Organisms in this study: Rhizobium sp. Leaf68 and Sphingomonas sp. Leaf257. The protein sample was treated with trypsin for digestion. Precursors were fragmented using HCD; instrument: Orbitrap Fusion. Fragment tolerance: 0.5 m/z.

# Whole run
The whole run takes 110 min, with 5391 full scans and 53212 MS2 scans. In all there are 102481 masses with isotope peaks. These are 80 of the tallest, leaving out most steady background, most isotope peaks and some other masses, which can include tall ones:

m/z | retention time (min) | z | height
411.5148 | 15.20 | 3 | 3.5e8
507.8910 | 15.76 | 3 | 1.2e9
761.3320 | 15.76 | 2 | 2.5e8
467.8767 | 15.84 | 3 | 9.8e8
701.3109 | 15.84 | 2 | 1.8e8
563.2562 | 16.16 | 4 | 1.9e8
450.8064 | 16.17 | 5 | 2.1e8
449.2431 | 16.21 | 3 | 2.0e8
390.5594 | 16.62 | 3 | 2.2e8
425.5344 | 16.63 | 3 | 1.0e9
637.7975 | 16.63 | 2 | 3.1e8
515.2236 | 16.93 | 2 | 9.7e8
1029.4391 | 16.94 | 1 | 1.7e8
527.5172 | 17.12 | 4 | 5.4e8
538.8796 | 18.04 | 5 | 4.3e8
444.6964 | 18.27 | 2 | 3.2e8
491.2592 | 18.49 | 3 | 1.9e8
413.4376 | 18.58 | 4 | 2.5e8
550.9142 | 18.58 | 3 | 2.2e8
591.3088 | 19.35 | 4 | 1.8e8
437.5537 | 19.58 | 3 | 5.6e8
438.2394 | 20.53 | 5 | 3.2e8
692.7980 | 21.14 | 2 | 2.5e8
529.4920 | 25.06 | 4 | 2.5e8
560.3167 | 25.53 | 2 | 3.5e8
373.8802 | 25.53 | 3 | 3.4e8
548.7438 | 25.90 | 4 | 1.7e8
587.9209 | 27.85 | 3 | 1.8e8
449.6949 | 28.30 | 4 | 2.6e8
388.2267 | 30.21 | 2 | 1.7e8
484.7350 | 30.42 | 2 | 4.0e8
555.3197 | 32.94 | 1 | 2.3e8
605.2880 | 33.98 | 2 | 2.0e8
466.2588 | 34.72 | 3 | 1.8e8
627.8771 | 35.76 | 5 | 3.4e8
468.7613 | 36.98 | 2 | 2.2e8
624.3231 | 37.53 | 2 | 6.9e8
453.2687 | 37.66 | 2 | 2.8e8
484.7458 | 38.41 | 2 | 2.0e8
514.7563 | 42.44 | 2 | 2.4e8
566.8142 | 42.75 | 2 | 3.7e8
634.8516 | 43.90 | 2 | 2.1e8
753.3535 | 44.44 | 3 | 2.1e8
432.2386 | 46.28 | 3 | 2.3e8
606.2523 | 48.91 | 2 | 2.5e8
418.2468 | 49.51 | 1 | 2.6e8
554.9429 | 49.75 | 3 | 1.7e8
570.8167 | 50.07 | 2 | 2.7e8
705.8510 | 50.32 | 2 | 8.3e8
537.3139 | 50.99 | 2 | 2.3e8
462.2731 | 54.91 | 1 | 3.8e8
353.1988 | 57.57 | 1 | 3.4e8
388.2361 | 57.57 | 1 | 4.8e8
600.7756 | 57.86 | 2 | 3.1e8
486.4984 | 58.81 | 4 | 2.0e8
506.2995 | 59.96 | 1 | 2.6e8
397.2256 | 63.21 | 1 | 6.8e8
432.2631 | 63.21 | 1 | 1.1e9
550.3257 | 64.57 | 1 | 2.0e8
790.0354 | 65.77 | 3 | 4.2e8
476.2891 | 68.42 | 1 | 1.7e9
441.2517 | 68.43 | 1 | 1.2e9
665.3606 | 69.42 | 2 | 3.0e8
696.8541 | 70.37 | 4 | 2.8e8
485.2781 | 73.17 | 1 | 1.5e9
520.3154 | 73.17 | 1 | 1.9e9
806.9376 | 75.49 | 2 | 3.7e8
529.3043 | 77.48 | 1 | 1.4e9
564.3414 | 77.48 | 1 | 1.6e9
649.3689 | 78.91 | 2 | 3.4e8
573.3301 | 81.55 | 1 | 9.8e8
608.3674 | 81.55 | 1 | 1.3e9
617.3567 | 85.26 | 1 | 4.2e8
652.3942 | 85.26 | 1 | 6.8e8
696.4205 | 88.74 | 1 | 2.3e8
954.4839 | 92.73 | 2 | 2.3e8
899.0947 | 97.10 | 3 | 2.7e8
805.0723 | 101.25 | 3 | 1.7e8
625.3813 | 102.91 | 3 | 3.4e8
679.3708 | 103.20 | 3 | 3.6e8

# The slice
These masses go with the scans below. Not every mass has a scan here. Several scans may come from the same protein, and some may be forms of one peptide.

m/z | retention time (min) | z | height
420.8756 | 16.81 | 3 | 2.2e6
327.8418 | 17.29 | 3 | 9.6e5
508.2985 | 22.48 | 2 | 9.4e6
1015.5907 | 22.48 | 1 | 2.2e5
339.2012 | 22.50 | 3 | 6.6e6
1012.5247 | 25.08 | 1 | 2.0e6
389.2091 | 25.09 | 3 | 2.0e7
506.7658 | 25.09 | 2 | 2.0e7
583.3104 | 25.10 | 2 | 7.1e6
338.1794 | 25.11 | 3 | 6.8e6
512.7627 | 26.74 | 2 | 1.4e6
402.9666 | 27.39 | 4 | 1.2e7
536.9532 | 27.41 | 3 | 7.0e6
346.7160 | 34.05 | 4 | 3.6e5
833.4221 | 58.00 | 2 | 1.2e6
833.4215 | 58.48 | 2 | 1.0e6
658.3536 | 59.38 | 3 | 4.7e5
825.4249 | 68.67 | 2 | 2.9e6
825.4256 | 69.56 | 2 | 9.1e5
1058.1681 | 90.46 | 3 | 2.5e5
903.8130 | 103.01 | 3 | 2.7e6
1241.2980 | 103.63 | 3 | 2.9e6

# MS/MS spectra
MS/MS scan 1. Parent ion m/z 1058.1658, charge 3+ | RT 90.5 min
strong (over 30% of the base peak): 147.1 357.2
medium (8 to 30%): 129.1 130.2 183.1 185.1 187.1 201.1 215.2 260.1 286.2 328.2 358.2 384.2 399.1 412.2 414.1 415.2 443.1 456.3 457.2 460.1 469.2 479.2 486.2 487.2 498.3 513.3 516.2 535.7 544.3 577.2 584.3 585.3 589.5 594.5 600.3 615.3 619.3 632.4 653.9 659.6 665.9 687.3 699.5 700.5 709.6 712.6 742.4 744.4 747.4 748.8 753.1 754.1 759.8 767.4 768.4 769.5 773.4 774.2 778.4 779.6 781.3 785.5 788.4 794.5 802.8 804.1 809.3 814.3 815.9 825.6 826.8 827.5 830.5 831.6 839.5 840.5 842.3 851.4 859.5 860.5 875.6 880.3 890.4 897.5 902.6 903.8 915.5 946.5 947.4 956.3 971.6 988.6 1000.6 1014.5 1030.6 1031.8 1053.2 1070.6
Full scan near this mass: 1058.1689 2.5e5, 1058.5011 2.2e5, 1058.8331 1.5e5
Fragment matches:
- y1, 147.1
- y2, 260.1
- y3, 357.2
- y4, 456.3
- y5, 513.3
- y6, 584.3
- y8, 830.5
- y10, 1030.6
- b2, 201.1
- b5, 516.2
- b20++, 971.6
- y3 13C, 358.2
- y10 13C, 1031.8
Sequences that fit:
* VTSDITESNGSSSMATVC[Carbamidomethyl]GGSLSLMDAGVPLK picked at isotope +1 (60%)
* VTSDITESN[Deamidated]GSSSMATVC[Carbamidomethyl]GGSLSLMDAGVPLK (30%)
Either deamidation, or the instrument picked a heavier isotope.
Source protein: Polyribonucleotide nucleotidyltransferase (pnp, A0ABU5LRA0, Sphingomonas sanguinis)

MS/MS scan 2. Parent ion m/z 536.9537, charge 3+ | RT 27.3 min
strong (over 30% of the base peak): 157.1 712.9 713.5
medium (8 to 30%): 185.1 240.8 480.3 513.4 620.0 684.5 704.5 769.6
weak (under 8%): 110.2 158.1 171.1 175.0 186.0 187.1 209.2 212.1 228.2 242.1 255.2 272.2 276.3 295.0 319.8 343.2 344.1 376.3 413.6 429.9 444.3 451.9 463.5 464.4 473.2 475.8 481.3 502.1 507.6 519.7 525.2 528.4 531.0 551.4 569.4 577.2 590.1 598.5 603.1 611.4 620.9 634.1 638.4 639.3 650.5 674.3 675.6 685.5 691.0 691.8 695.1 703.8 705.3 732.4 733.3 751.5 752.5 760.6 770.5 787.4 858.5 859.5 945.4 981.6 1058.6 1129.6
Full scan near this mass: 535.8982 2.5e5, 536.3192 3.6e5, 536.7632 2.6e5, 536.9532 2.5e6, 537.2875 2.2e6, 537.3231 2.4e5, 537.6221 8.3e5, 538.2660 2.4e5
Fragment matches:
- y1, 175.0
- y2, 272.2
- y3, 343.2
- y4, 480.3
- y4++, 240.8
- y5, 551.4
- y5++, 276.3
- y6, 638.4
- y6++, 319.8
- y7, 751.5
- y7++, 376.3
- y11++, 620.0
- y12++, 684.5
- y13++, 712.9
- y14++, 769.6
- y14+++, 513.4
- b2, 185.1
- b8, 858.5
- b8++, 429.9
- b10, 1058.6
- b12++, 634.1
- y2-NH3, 255.2
- a2 or y1-H2O, 157.1
- p-H2O+++, 531.0
- y4 13C, 481.3
- y6 13C, 639.3
- y7 13C, 752.5
- b8 13C, 859.5
Sequences that fit:
* ALGETRTELSAHAPR (99%)
Source protein: Polyribonucleotide nucleotidyltransferase (pnp, A0ABU5LRA0, Sphingomonas sanguinis)

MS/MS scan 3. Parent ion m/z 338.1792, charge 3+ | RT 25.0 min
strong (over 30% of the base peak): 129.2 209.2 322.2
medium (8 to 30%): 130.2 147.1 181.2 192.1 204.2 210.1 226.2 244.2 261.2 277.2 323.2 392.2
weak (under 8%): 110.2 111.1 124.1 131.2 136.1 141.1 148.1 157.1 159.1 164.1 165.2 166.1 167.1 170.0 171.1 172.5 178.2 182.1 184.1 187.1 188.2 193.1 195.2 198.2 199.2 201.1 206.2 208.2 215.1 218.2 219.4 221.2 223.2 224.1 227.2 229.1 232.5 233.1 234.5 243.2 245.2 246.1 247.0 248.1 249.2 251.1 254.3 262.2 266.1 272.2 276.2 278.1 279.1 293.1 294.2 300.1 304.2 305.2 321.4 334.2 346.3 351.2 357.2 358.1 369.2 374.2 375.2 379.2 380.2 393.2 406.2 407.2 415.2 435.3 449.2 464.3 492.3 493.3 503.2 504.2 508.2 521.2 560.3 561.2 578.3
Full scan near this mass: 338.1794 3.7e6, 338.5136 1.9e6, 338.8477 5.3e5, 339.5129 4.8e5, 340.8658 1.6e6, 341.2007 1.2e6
Fragment matches:
- y1, 147.1
- y2, 261.2
- y3, 392.2
- y5, 578.3
- b2, 209.2
- b3, 322.2
- b4, 435.3
- b5, 492.3
- y1-H2O, 129.2
- y2-NH3, 244.2
- b2-NH3, 192.1
- b3-H2O, 304.2
- a2, 181.2
- y3 13C, 393.2
- b5 13C, 493.3
Sequences that fit:
* AHILGEMNK (99%)
Source protein: Polyribonucleotide nucleotidyltransferase (pnp, A0ABU5LRA0, Sphingomonas sanguinis)

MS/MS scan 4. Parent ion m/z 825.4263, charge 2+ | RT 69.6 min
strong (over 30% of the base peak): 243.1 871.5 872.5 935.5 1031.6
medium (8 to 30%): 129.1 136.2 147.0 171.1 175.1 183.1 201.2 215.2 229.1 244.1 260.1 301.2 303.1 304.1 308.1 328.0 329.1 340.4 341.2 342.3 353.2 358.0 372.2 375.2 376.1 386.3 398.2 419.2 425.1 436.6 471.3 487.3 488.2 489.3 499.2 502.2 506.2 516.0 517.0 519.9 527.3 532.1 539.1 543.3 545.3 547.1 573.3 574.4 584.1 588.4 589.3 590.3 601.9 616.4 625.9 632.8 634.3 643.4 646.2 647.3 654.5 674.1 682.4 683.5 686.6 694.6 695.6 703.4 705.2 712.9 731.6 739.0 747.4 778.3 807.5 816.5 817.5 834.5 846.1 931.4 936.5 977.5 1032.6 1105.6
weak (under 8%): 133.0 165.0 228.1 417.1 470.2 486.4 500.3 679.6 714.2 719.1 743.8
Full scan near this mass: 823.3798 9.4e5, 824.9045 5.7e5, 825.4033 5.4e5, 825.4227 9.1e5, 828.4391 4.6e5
Fragment matches:
- y1, 147.0
- y2, 260.1
- y3, 375.2
- y4, 506.2
- y5, 634.3
- y6, 747.4
- y7, 834.5
- y8, 935.5
- y10, 1105.6
- b2, 171.1
- b3, 228.1
- b4, 329.1
- b6, 545.3
- y1-H2O, 129.1
- y2-NH3, 243.1
- y9-NH3, 1031.6
- b5-H2O, 398.2
- b6-H2O, 527.3
- a4, 301.2
- y8 13C, 936.5
Sequences that fit:
* VAGTSEGITSLQMDIK (99%)
Source protein: Polyribonucleotide nucleotidyltransferase (pnp, A0ABU5LRA0, Sphingomonas sanguinis)

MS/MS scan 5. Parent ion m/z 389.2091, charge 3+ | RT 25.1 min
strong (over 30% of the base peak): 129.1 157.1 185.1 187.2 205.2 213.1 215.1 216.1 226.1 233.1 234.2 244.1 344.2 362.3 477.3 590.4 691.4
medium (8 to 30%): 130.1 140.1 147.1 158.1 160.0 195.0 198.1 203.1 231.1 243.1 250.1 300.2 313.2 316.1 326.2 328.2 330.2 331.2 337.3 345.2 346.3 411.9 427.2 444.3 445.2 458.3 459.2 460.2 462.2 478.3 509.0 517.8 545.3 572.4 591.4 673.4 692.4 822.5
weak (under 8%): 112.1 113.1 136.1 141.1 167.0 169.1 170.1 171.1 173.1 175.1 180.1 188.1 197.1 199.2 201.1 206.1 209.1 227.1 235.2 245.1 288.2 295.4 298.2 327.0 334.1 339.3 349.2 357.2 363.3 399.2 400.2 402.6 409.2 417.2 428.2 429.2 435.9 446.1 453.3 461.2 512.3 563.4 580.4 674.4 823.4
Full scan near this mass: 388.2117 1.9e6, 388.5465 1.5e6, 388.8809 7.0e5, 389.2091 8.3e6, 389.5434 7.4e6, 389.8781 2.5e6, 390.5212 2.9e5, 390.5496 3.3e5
Fragment matches:
- y1, 147.1
- y2, 234.2
- y3, 362.3
- y4, 477.3
- y5, 590.4
- y6, 691.4
- y6++, 346.3
- y7, 822.5
- y7++, 411.9
- y8++, 462.2
- b2, 243.1
- b3, 344.2
- y1-H2O, 129.1
- y4-H2O, 459.2
- y5-H2O, 572.4
- b3-H2O, 326.2
- a2, 215.1
- a3, 316.1
- y3 13C, 363.3
- y4 13C, 478.3
- y5 13C, 591.4
- y6 13C, 692.4
- y7 13C, 823.4
Sequences that fit:
* IETMTIDKSK (99%)
Source protein: Polyribonucleotide nucleotidyltransferase (pnp, A0ABU5LRA0, Sphingomonas sanguinis)

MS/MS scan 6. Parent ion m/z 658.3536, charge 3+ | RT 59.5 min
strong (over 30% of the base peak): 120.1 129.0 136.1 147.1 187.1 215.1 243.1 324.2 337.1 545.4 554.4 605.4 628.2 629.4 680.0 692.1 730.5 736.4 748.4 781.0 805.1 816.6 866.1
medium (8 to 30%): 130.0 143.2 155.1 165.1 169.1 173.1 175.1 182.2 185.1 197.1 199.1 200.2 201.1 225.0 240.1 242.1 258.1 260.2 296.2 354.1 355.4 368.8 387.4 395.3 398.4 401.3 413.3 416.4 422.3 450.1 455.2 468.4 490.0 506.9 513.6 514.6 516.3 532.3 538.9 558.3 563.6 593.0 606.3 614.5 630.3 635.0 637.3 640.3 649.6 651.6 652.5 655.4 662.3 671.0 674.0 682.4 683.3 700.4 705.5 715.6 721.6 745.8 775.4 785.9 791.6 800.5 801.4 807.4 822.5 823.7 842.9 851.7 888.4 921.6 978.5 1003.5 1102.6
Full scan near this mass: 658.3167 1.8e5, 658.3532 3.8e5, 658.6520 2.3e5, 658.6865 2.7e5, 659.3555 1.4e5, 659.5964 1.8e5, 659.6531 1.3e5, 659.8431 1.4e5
Fragment matches:
- y1, 147.1
- y2, 260.2
- y4, 416.4
- y5, 545.4
- y7, 775.4
- y8, 888.4
- y9, 1003.5
- y10, 1102.6
- y12++, 651.6
- y13++, 680.0
- y14++, 730.5
- y15++, 781.0
- y16++, 816.6
- y17++, 866.1
- b2, 243.1
- b4, 413.3
- y1-H2O, 129.0
- y2-H2O, 242.1
- b3-H2O, 324.2
- a2, 215.1
- p-H2O+++, 652.5
Sequences that fit:
* EIVATTGAKVDIDDEGVIK (99%)
Source protein: Polyribonucleotide nucleotidyltransferase (pnp, A0ABU5LRA0, Sphingomonas sanguinis)

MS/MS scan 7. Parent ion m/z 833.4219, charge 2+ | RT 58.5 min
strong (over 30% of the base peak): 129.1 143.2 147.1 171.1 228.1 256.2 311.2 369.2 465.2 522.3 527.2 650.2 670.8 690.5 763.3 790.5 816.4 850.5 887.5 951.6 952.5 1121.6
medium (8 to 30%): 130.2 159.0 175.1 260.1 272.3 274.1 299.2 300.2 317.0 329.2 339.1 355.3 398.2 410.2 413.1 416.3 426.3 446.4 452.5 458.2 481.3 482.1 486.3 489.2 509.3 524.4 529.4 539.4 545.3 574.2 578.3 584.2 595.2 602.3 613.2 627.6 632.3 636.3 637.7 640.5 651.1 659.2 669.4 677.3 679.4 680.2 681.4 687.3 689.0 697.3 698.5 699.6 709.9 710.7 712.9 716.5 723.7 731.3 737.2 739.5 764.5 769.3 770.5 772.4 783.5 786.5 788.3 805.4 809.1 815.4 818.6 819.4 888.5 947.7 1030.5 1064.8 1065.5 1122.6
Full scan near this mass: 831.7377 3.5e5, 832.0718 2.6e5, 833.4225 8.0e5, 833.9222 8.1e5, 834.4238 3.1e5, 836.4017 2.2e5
Against scan 4, the neutral mass is about 15.99 Da heavier. The peaks in common include scan 4's b2, b3, b4, b6, y1 and y2. Shifted by that mass: that scan's y4 to 522.3, y5 to 650.2, y6 to 763.3, y7 to 850.5, y8 to 951.6.
Fragment matches:
- y1, 147.1
- y2, 260.1
- y4, 522.3
- y5, 650.2
- y6, 763.3
- y7, 850.5
- y8, 951.6
- y10, 1121.6
- y12++, 669.4
- b2, 171.1
- b3, 228.1
- b4, 329.2
- b5, 416.3
- b6, 545.3
- b7, 602.3
- b9, 816.4
- y1-H2O, 129.1
- y5-H2O, 632.3
- b4-H2O, 311.2
- b5-H2O, 398.2
- b6-H2O, 527.2
- b7-H2O, 584.2
- b8-H2O, 697.3
- a2, 143.2
- y5 13C, 651.1
- y6 13C, 764.5
- y8 13C, 952.5
- y10 13C, 1122.6
Sequences that fit:
* VAGTSEGITSLQM[Oxidation]DIK (99%)
Source protein: Polyribonucleotide nucleotidyltransferase (pnp, A0ABU5LRA0, Sphingomonas sanguinis)

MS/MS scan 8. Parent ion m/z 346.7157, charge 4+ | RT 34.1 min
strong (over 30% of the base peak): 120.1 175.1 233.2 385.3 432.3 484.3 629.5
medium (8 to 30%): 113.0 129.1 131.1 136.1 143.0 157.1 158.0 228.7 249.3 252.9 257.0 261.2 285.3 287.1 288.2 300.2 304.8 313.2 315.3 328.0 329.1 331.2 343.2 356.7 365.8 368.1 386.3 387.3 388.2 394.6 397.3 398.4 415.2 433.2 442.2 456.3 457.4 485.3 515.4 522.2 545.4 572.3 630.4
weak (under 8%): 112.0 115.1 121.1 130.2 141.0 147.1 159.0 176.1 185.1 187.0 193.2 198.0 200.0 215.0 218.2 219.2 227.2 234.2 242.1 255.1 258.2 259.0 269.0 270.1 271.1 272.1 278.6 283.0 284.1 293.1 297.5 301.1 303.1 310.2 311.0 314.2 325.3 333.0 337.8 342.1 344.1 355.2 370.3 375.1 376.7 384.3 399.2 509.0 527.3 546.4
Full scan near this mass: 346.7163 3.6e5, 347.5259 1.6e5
Fragment matches:
- y1, 175.1
- y2, 288.2
- y3, 387.3
- y4, 515.4
- y6, 629.5
- y6++, 315.3
- y7++, 365.8
- b3, 385.3
- b4, 484.3
- a4, 456.3
- b3 13C, 386.3
- b4 13C, 485.3
- y6 13C, 630.4
Sequences that fit:
* IRDVIGTGGKVIR (99%)
Source protein: Polyribonucleotide nucleotidyltransferase (pnp, A0ABU5LRA0, Sphingomonas sanguinis)

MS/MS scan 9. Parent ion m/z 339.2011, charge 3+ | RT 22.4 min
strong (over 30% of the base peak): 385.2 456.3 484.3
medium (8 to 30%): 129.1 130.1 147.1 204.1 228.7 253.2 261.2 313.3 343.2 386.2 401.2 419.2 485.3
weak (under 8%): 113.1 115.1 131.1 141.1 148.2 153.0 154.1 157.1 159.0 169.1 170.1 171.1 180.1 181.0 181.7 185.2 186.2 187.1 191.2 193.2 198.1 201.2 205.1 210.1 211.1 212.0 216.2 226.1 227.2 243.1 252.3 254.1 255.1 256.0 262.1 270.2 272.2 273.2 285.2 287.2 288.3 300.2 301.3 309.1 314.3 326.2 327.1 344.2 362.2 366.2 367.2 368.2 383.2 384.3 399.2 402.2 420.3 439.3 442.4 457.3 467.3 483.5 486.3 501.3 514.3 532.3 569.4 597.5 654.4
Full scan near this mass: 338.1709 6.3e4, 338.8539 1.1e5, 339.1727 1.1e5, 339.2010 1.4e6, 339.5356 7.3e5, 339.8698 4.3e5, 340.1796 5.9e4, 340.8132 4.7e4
Relative to scan 8, this peptide measures about 368.25 Da lighter. The peaks in common include scan 8's b3 and b4. Moved by the same mass: scan 8's y4 to 147.1 (y1 here), y6 to 261.2 (y3 here).
Fragment matches:
- y1, 147.1
- y2, 204.1
- y3, 261.2
- y4, 362.2
- y5, 419.2
- b2, 270.2
- b3, 385.2
- b4, 484.3
- y1-H2O, 129.1
- y2-H2O, 186.2
- y5-H2O, 401.2
- b2-NH3, 253.2
- b3-NH3, 368.2
- b4-NH3, 467.3
- a4, 456.3
- b3 13C, 386.2
- y5 13C, 420.3
- b4 13C, 485.3
Sequences that fit:
* IRDVIGTGGK (99%)
Source protein: Polyribonucleotide nucleotidyltransferase (pnp, A0ABU5LRA0, Sphingomonas sanguinis)

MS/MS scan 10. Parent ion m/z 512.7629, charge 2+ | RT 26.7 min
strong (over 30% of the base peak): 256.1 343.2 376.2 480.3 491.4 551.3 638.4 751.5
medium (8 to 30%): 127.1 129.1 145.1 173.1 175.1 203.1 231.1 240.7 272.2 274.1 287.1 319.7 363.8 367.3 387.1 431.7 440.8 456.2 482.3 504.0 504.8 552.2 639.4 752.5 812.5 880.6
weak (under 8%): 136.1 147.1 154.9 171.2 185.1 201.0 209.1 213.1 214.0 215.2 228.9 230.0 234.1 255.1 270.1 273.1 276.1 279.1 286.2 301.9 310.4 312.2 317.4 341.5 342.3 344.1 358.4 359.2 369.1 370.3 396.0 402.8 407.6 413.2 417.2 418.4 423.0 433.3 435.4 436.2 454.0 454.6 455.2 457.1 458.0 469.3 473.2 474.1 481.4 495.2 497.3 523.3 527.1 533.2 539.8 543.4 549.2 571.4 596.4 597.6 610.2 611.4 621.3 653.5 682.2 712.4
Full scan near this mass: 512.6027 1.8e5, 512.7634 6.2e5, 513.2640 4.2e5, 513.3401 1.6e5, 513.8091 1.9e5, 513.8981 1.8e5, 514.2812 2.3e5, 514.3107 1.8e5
Compared with scan 2, this peptide measures about 584.33 Da lighter. Shared peaks include that scan's y3, y4, y4++, y5, y6, y6++, y7 and y7++. Shifted by that mass: that scan's b8 to 274.1 (b2 here).
Fragment matches:
- y1, 175.1
- y2, 272.2
- y3, 343.2
- y4, 480.3
- y4++, 240.7
- y5, 551.3
- y6, 638.4
- y6++, 319.7
- y7, 751.5
- y7++, 376.2
- y8, 880.6
- y8++, 440.8
- b1, 145.1
- b2, 274.1
- b3, 387.1
- y2-NH3, 255.1
- y6-NH3, 621.3
- y7-H2O++, 367.3
- b2-H2O, 256.1
- b3-H2O, 369.1
- b4-H2O, 456.2
- p-H2O++, 504.0
- y4 13C, 481.4
- y5 13C, 552.2
- y6 13C, 639.4
- y7 13C, 752.5
Sequences that fit:
* [Carbamyl]-TELSAHAPR (90%)
Source protein: Polyribonucleotide nucleotidyltransferase (pnp, A0ABU5LRA0, Sphingomonas sanguinis)

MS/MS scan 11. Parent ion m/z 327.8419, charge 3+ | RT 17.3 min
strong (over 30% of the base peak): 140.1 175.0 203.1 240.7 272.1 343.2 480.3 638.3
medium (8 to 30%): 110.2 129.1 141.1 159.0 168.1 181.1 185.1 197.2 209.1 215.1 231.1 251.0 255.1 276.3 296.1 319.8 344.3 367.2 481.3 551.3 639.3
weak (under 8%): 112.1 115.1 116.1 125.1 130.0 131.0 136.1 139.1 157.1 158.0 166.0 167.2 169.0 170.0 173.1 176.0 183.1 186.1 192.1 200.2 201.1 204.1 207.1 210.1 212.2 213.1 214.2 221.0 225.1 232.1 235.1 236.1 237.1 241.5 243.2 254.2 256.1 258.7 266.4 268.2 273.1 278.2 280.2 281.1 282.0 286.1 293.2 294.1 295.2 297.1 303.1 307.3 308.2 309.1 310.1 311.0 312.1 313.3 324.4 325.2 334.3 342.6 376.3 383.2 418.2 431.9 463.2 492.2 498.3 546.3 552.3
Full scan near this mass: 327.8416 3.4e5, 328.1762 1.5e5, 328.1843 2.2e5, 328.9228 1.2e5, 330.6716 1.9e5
Compared with scan 10, this peptide measures about 43.01 Da lighter. The peaks in common include that scan's y1, y2, y3, y4, y4++, y5, y6 and y6++. Moved by the same mass: that scan's b2 to 231.1.
Fragment matches:
- y1, 175.0
- y2, 272.1
- y3, 343.2
- y4, 480.3
- y4++, 240.7
- y5, 551.3
- y5++, 276.3
- y6, 638.3
- y6++, 319.8
- b2, 231.1
- y2-NH3, 255.1
- y7-H2O++, 367.2
- a2, 203.1
- immonium H, 110.2
- y4 13C, 481.3
- y5 13C, 552.3
Sequences that fit:
* TELSAHAPR (99%)
Source protein: Polyribonucleotide nucleotidyltransferase (pnp, A0ABU5LRA0, Sphingomonas sanguinis)

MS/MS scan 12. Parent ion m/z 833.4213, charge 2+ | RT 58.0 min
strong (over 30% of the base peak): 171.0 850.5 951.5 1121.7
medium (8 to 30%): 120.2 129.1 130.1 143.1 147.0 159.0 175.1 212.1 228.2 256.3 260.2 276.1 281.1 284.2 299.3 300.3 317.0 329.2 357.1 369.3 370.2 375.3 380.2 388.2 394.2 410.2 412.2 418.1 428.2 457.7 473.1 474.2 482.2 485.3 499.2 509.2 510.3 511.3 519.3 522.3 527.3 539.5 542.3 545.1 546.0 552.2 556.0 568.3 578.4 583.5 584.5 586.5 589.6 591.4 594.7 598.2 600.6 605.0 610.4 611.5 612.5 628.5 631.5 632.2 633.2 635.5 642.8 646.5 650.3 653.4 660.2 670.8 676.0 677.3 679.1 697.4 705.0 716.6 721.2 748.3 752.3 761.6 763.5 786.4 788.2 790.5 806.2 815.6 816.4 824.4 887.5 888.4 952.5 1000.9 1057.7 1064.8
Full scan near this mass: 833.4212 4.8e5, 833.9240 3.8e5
Same precursor as scan 7 and at about the same time. Shared peaks include scan 7's y1, y2, y4, y5, y6, y7, y8 and y10.
Fragment matches:
- y1, 147.0
- y2, 260.2
- y3, 375.3
- y4, 522.3
- y5, 650.3
- y6, 763.5
- y7, 850.5
- y8, 951.5
- y10, 1121.7
- b2, 171.0
- b3, 228.2
- b4, 329.2
- b9, 816.4
- b6-H2O, 527.3
- b8-H2O, 697.4
- a2, 143.1
- a5, 388.2
- p-H2O++, 824.4
- y8 13C, 952.5
Sequences that fit:
* VAGTSEGITSLQM[Oxidation]DIK (99%)
Source protein: Polyribonucleotide nucleotidyltransferase (pnp, A0ABU5LRA0, Sphingomonas sanguinis)

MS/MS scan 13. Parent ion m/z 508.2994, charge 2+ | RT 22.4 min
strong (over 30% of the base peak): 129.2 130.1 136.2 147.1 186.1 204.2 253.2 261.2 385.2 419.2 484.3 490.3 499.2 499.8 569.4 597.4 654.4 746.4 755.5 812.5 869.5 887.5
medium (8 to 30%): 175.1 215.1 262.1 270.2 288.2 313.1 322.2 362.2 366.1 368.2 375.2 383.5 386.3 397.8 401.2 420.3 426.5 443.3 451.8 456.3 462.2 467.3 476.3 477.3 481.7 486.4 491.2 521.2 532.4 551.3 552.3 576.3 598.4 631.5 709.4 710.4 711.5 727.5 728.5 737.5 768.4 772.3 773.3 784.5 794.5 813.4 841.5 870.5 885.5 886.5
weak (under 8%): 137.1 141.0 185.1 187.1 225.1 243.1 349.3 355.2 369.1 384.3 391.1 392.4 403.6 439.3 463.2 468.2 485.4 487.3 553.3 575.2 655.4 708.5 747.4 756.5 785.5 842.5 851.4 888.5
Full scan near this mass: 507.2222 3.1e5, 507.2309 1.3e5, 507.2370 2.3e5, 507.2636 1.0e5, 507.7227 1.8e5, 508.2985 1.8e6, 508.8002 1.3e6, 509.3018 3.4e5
Same neutral mass as scan 9, at another charge and at about the same time. The peaks in common include scan 9's b2, b3, b4, y1, y2, y3, y4 and y5.
Fragment matches:
- y1, 147.1
- y2, 204.2
- y3, 261.2
- y4, 362.2
- y5, 419.2
- y6, 532.4
- y7, 631.5
- y8, 746.4
- y9++, 451.8
- b2, 270.2
- b3, 385.2
- b4, 484.3
- b5, 597.4
- b6, 654.4
- b7, 755.5
- b8, 812.5
- b9, 869.5
- y1-H2O, 129.2
- y2-H2O, 186.1
- y3-H2O, 243.1
- y5-H2O, 401.2
- y9-NH3, 885.5
- b2-NH3, 253.2
- b3-NH3, 368.2
- b4-NH3, 467.3
- b7-H2O, 737.5
- b8-H2O, 794.5
- b9-H2O, 851.4
- a4, 456.3
- a8, 784.5
- a9, 841.5
- p-H2O++, 499.2
- b3 13C, 386.3
- y5 13C, 420.3
- b4 13C, 485.4
- b5 13C, 598.4
- b6 13C, 655.4
- y8 13C, 747.4
- b7 13C, 756.5
- b8 13C, 813.4
- b9 13C, 870.5
Sequences that fit:
* IRDVIGTGGK (99%)
Source protein: Polyribonucleotide nucleotidyltransferase (pnp, A0ABU5LRA0, Sphingomonas sanguinis)

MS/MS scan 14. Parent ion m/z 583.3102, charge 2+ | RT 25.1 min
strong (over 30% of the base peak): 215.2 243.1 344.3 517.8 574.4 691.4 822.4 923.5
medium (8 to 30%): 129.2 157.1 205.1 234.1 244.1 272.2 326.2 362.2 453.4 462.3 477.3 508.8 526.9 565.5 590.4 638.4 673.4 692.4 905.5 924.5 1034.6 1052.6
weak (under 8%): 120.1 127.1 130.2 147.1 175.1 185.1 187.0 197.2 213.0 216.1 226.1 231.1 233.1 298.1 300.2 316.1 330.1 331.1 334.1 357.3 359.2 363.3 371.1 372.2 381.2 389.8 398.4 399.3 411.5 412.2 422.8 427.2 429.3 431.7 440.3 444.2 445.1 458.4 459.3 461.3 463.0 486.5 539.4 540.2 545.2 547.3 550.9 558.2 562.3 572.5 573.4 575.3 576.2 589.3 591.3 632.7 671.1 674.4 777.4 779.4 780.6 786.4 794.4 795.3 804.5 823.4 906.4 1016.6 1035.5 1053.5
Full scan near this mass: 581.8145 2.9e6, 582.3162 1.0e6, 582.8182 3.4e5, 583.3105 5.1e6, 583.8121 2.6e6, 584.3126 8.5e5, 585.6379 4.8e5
The same neutral mass as scan 5, at another charge and at about the same time. The peaks in common include scan 5's y1, y2, y3, y4, y5, y6, y7 and y8++.
Fragment matches:
- y1, 147.1
- y2, 234.1
- y3, 362.2
- y4, 477.3
- y5, 590.4
- y6, 691.4
- y7, 822.4
- y8, 923.5
- y8++, 462.3
- y9, 1052.6
- y9++, 526.9
- b2, 243.1
- b3, 344.3
- b5, 576.2
- y1-H2O, 129.2
- y6-H2O, 673.4
- y8-H2O, 905.5
- y8-H2O++, 453.4
- y9-H2O, 1034.6
- y9-H2O++, 517.8
- b3-H2O, 326.2
- b5-H2O, 558.2
- b7-H2O, 786.4
- a2, 215.2
- a3, 316.1
- p-H2O++, 574.4
- y3 13C, 363.3
- y5 13C, 591.3
- y6 13C, 692.4
- y7 13C, 823.4
- y8 13C, 924.5
- y9 13C, 1053.5
Sequences that fit:
* IETMTIDKSK (99%)
Source protein: Polyribonucleotide nucleotidyltransferase (pnp, A0ABU5LRA0, Sphingomonas sanguinis)

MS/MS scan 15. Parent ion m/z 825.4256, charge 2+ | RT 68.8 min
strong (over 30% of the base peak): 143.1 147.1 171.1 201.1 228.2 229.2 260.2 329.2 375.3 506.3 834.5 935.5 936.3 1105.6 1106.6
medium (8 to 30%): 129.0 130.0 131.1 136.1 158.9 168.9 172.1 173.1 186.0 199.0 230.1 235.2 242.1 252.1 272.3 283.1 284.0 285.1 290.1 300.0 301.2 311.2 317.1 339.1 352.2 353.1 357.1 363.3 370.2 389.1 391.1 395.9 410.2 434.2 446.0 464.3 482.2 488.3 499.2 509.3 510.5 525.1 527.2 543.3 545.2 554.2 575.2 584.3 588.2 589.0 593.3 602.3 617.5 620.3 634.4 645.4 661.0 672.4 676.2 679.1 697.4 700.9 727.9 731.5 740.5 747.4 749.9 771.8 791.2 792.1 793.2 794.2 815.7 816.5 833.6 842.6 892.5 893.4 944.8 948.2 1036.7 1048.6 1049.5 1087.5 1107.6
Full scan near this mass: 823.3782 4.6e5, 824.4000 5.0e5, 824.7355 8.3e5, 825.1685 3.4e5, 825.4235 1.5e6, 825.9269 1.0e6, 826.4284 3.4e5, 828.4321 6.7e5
Same precursor as scan 4. Recurring here: scan 4's y2, y3, y4, y5, y6, y7, y8 and y10.
Fragment matches:
- y1, 147.1
- y2, 260.2
- y3, 375.3
- y4, 506.3
- y5, 634.4
- y6, 747.4
- y7, 834.5
- y8, 935.5
- y9, 1048.6
- y10, 1105.6
- y14++, 740.5
- b2, 171.1
- b3, 228.2
- b4, 329.2
- b6, 545.2
- b7, 602.3
- y4-H2O, 488.3
- b4-H2O, 311.2
- b6-H2O, 527.2
- b7-H2O, 584.3
- b8-H2O, 697.4
- a2, 143.1
- y10 13C, 1106.6
Sequences that fit:
* VAGTSEGITSLQMDIK (99%)
Source protein: Polyribonucleotide nucleotidyltransferase (pnp, A0ABU5LRA0, Sphingomonas sanguinis)

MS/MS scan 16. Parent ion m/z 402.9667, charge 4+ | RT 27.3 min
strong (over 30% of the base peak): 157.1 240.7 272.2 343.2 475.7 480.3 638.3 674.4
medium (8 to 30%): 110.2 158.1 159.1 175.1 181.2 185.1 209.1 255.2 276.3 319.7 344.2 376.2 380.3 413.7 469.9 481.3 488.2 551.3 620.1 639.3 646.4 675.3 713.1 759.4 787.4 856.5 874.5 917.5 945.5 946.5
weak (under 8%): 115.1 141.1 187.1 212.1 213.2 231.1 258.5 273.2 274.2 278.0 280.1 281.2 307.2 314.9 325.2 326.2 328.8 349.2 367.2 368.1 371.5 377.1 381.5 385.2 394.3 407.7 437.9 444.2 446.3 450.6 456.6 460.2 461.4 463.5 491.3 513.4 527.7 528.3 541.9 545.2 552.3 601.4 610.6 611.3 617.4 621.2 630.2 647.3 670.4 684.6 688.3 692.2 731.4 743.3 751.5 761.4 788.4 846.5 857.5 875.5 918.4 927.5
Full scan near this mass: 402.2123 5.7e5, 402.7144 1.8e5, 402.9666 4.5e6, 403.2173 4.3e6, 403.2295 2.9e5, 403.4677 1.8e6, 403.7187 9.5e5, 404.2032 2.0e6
The same neutral mass as scan 2, at another charge and at about the same time. Shared peaks include scan 2's y5, y5++, y6, y6++, y7, y7++, y11++ and y13++.
Fragment matches:
- y1, 175.1
- y2, 272.2
- y3, 343.2
- y4, 480.3
- y4++, 240.7
- y5, 551.3
- y5++, 276.3
- y6, 638.3
- y6++, 319.7
- y7, 751.5
- y7++, 376.2
- y9++, 491.3
- y10+++, 380.3
- y11++, 620.1
- y11+++, 413.7
- y13++, 713.1
- y13+++, 475.7
- b2, 185.1
- y2-NH3, 255.2
- y3-H2O, 325.2
- y3-NH3, 326.2
- a2 or y1-H2O, 157.1
- immonium H, 110.2
- y4 13C, 481.3
- y5 13C, 552.3
- y6 13C, 639.3
Sequences that fit:
* ALGETRTELSAHAPR (99%)
Source protein: Polyribonucleotide nucleotidyltransferase (pnp, A0ABU5LRA0, Sphingomonas sanguinis)

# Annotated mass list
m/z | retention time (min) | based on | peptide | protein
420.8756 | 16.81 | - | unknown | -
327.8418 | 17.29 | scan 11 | TELSAHAPR | pnp
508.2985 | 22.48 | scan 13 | IRDVIGTGGK | pnp
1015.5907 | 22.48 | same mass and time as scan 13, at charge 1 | IRDVIGTGGK | pnp
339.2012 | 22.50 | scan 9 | IRDVIGTGGK | pnp
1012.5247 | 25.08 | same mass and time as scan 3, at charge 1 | AHILGEMNK | pnp
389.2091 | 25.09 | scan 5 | IETMTIDKSK | pnp
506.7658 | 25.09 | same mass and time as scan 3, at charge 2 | AHILGEMNK | pnp
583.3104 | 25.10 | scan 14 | IETMTIDKSK | pnp
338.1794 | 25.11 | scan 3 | AHILGEMNK | pnp
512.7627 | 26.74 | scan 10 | [Carbamyl]-TELSAHAPR | pnp
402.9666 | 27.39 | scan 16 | ALGETRTELSAHAPR | pnp
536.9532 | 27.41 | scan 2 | ALGETRTELSAHAPR | pnp
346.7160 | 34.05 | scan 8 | IRDVIGTGGKVIR | pnp
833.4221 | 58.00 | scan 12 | VAGTSEGITSLQM[Oxidation]DIK | pnp
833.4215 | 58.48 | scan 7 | VAGTSEGITSLQM[Oxidation]DIK | pnp
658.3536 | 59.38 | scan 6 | EIVATTGAKVDIDDEGVIK | pnp
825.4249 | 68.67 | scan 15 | VAGTSEGITSLQMDIK | pnp
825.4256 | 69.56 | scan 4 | VAGTSEGITSLQMDIK | pnp
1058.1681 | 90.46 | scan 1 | VTSDITESNGSSSMATVC[Carbamidomethyl]GGSLSLMDAGVPLK picked at isotope +1 (uncertain) | pnp
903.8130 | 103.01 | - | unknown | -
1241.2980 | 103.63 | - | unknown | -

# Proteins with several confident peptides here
- Scans 1, 2, 3, 4, 5, 6, 7, 8, 9, 10, 11, 12, 13, 14, 15 and 16: 9 peptides of Polyribonucleotide nucleotidyltransferase (pnp, A0ABU5LRA0, Sphingomonas sanguinis). These scans cover residues 426-457, 494-509 and 530-595 of its 777 residues.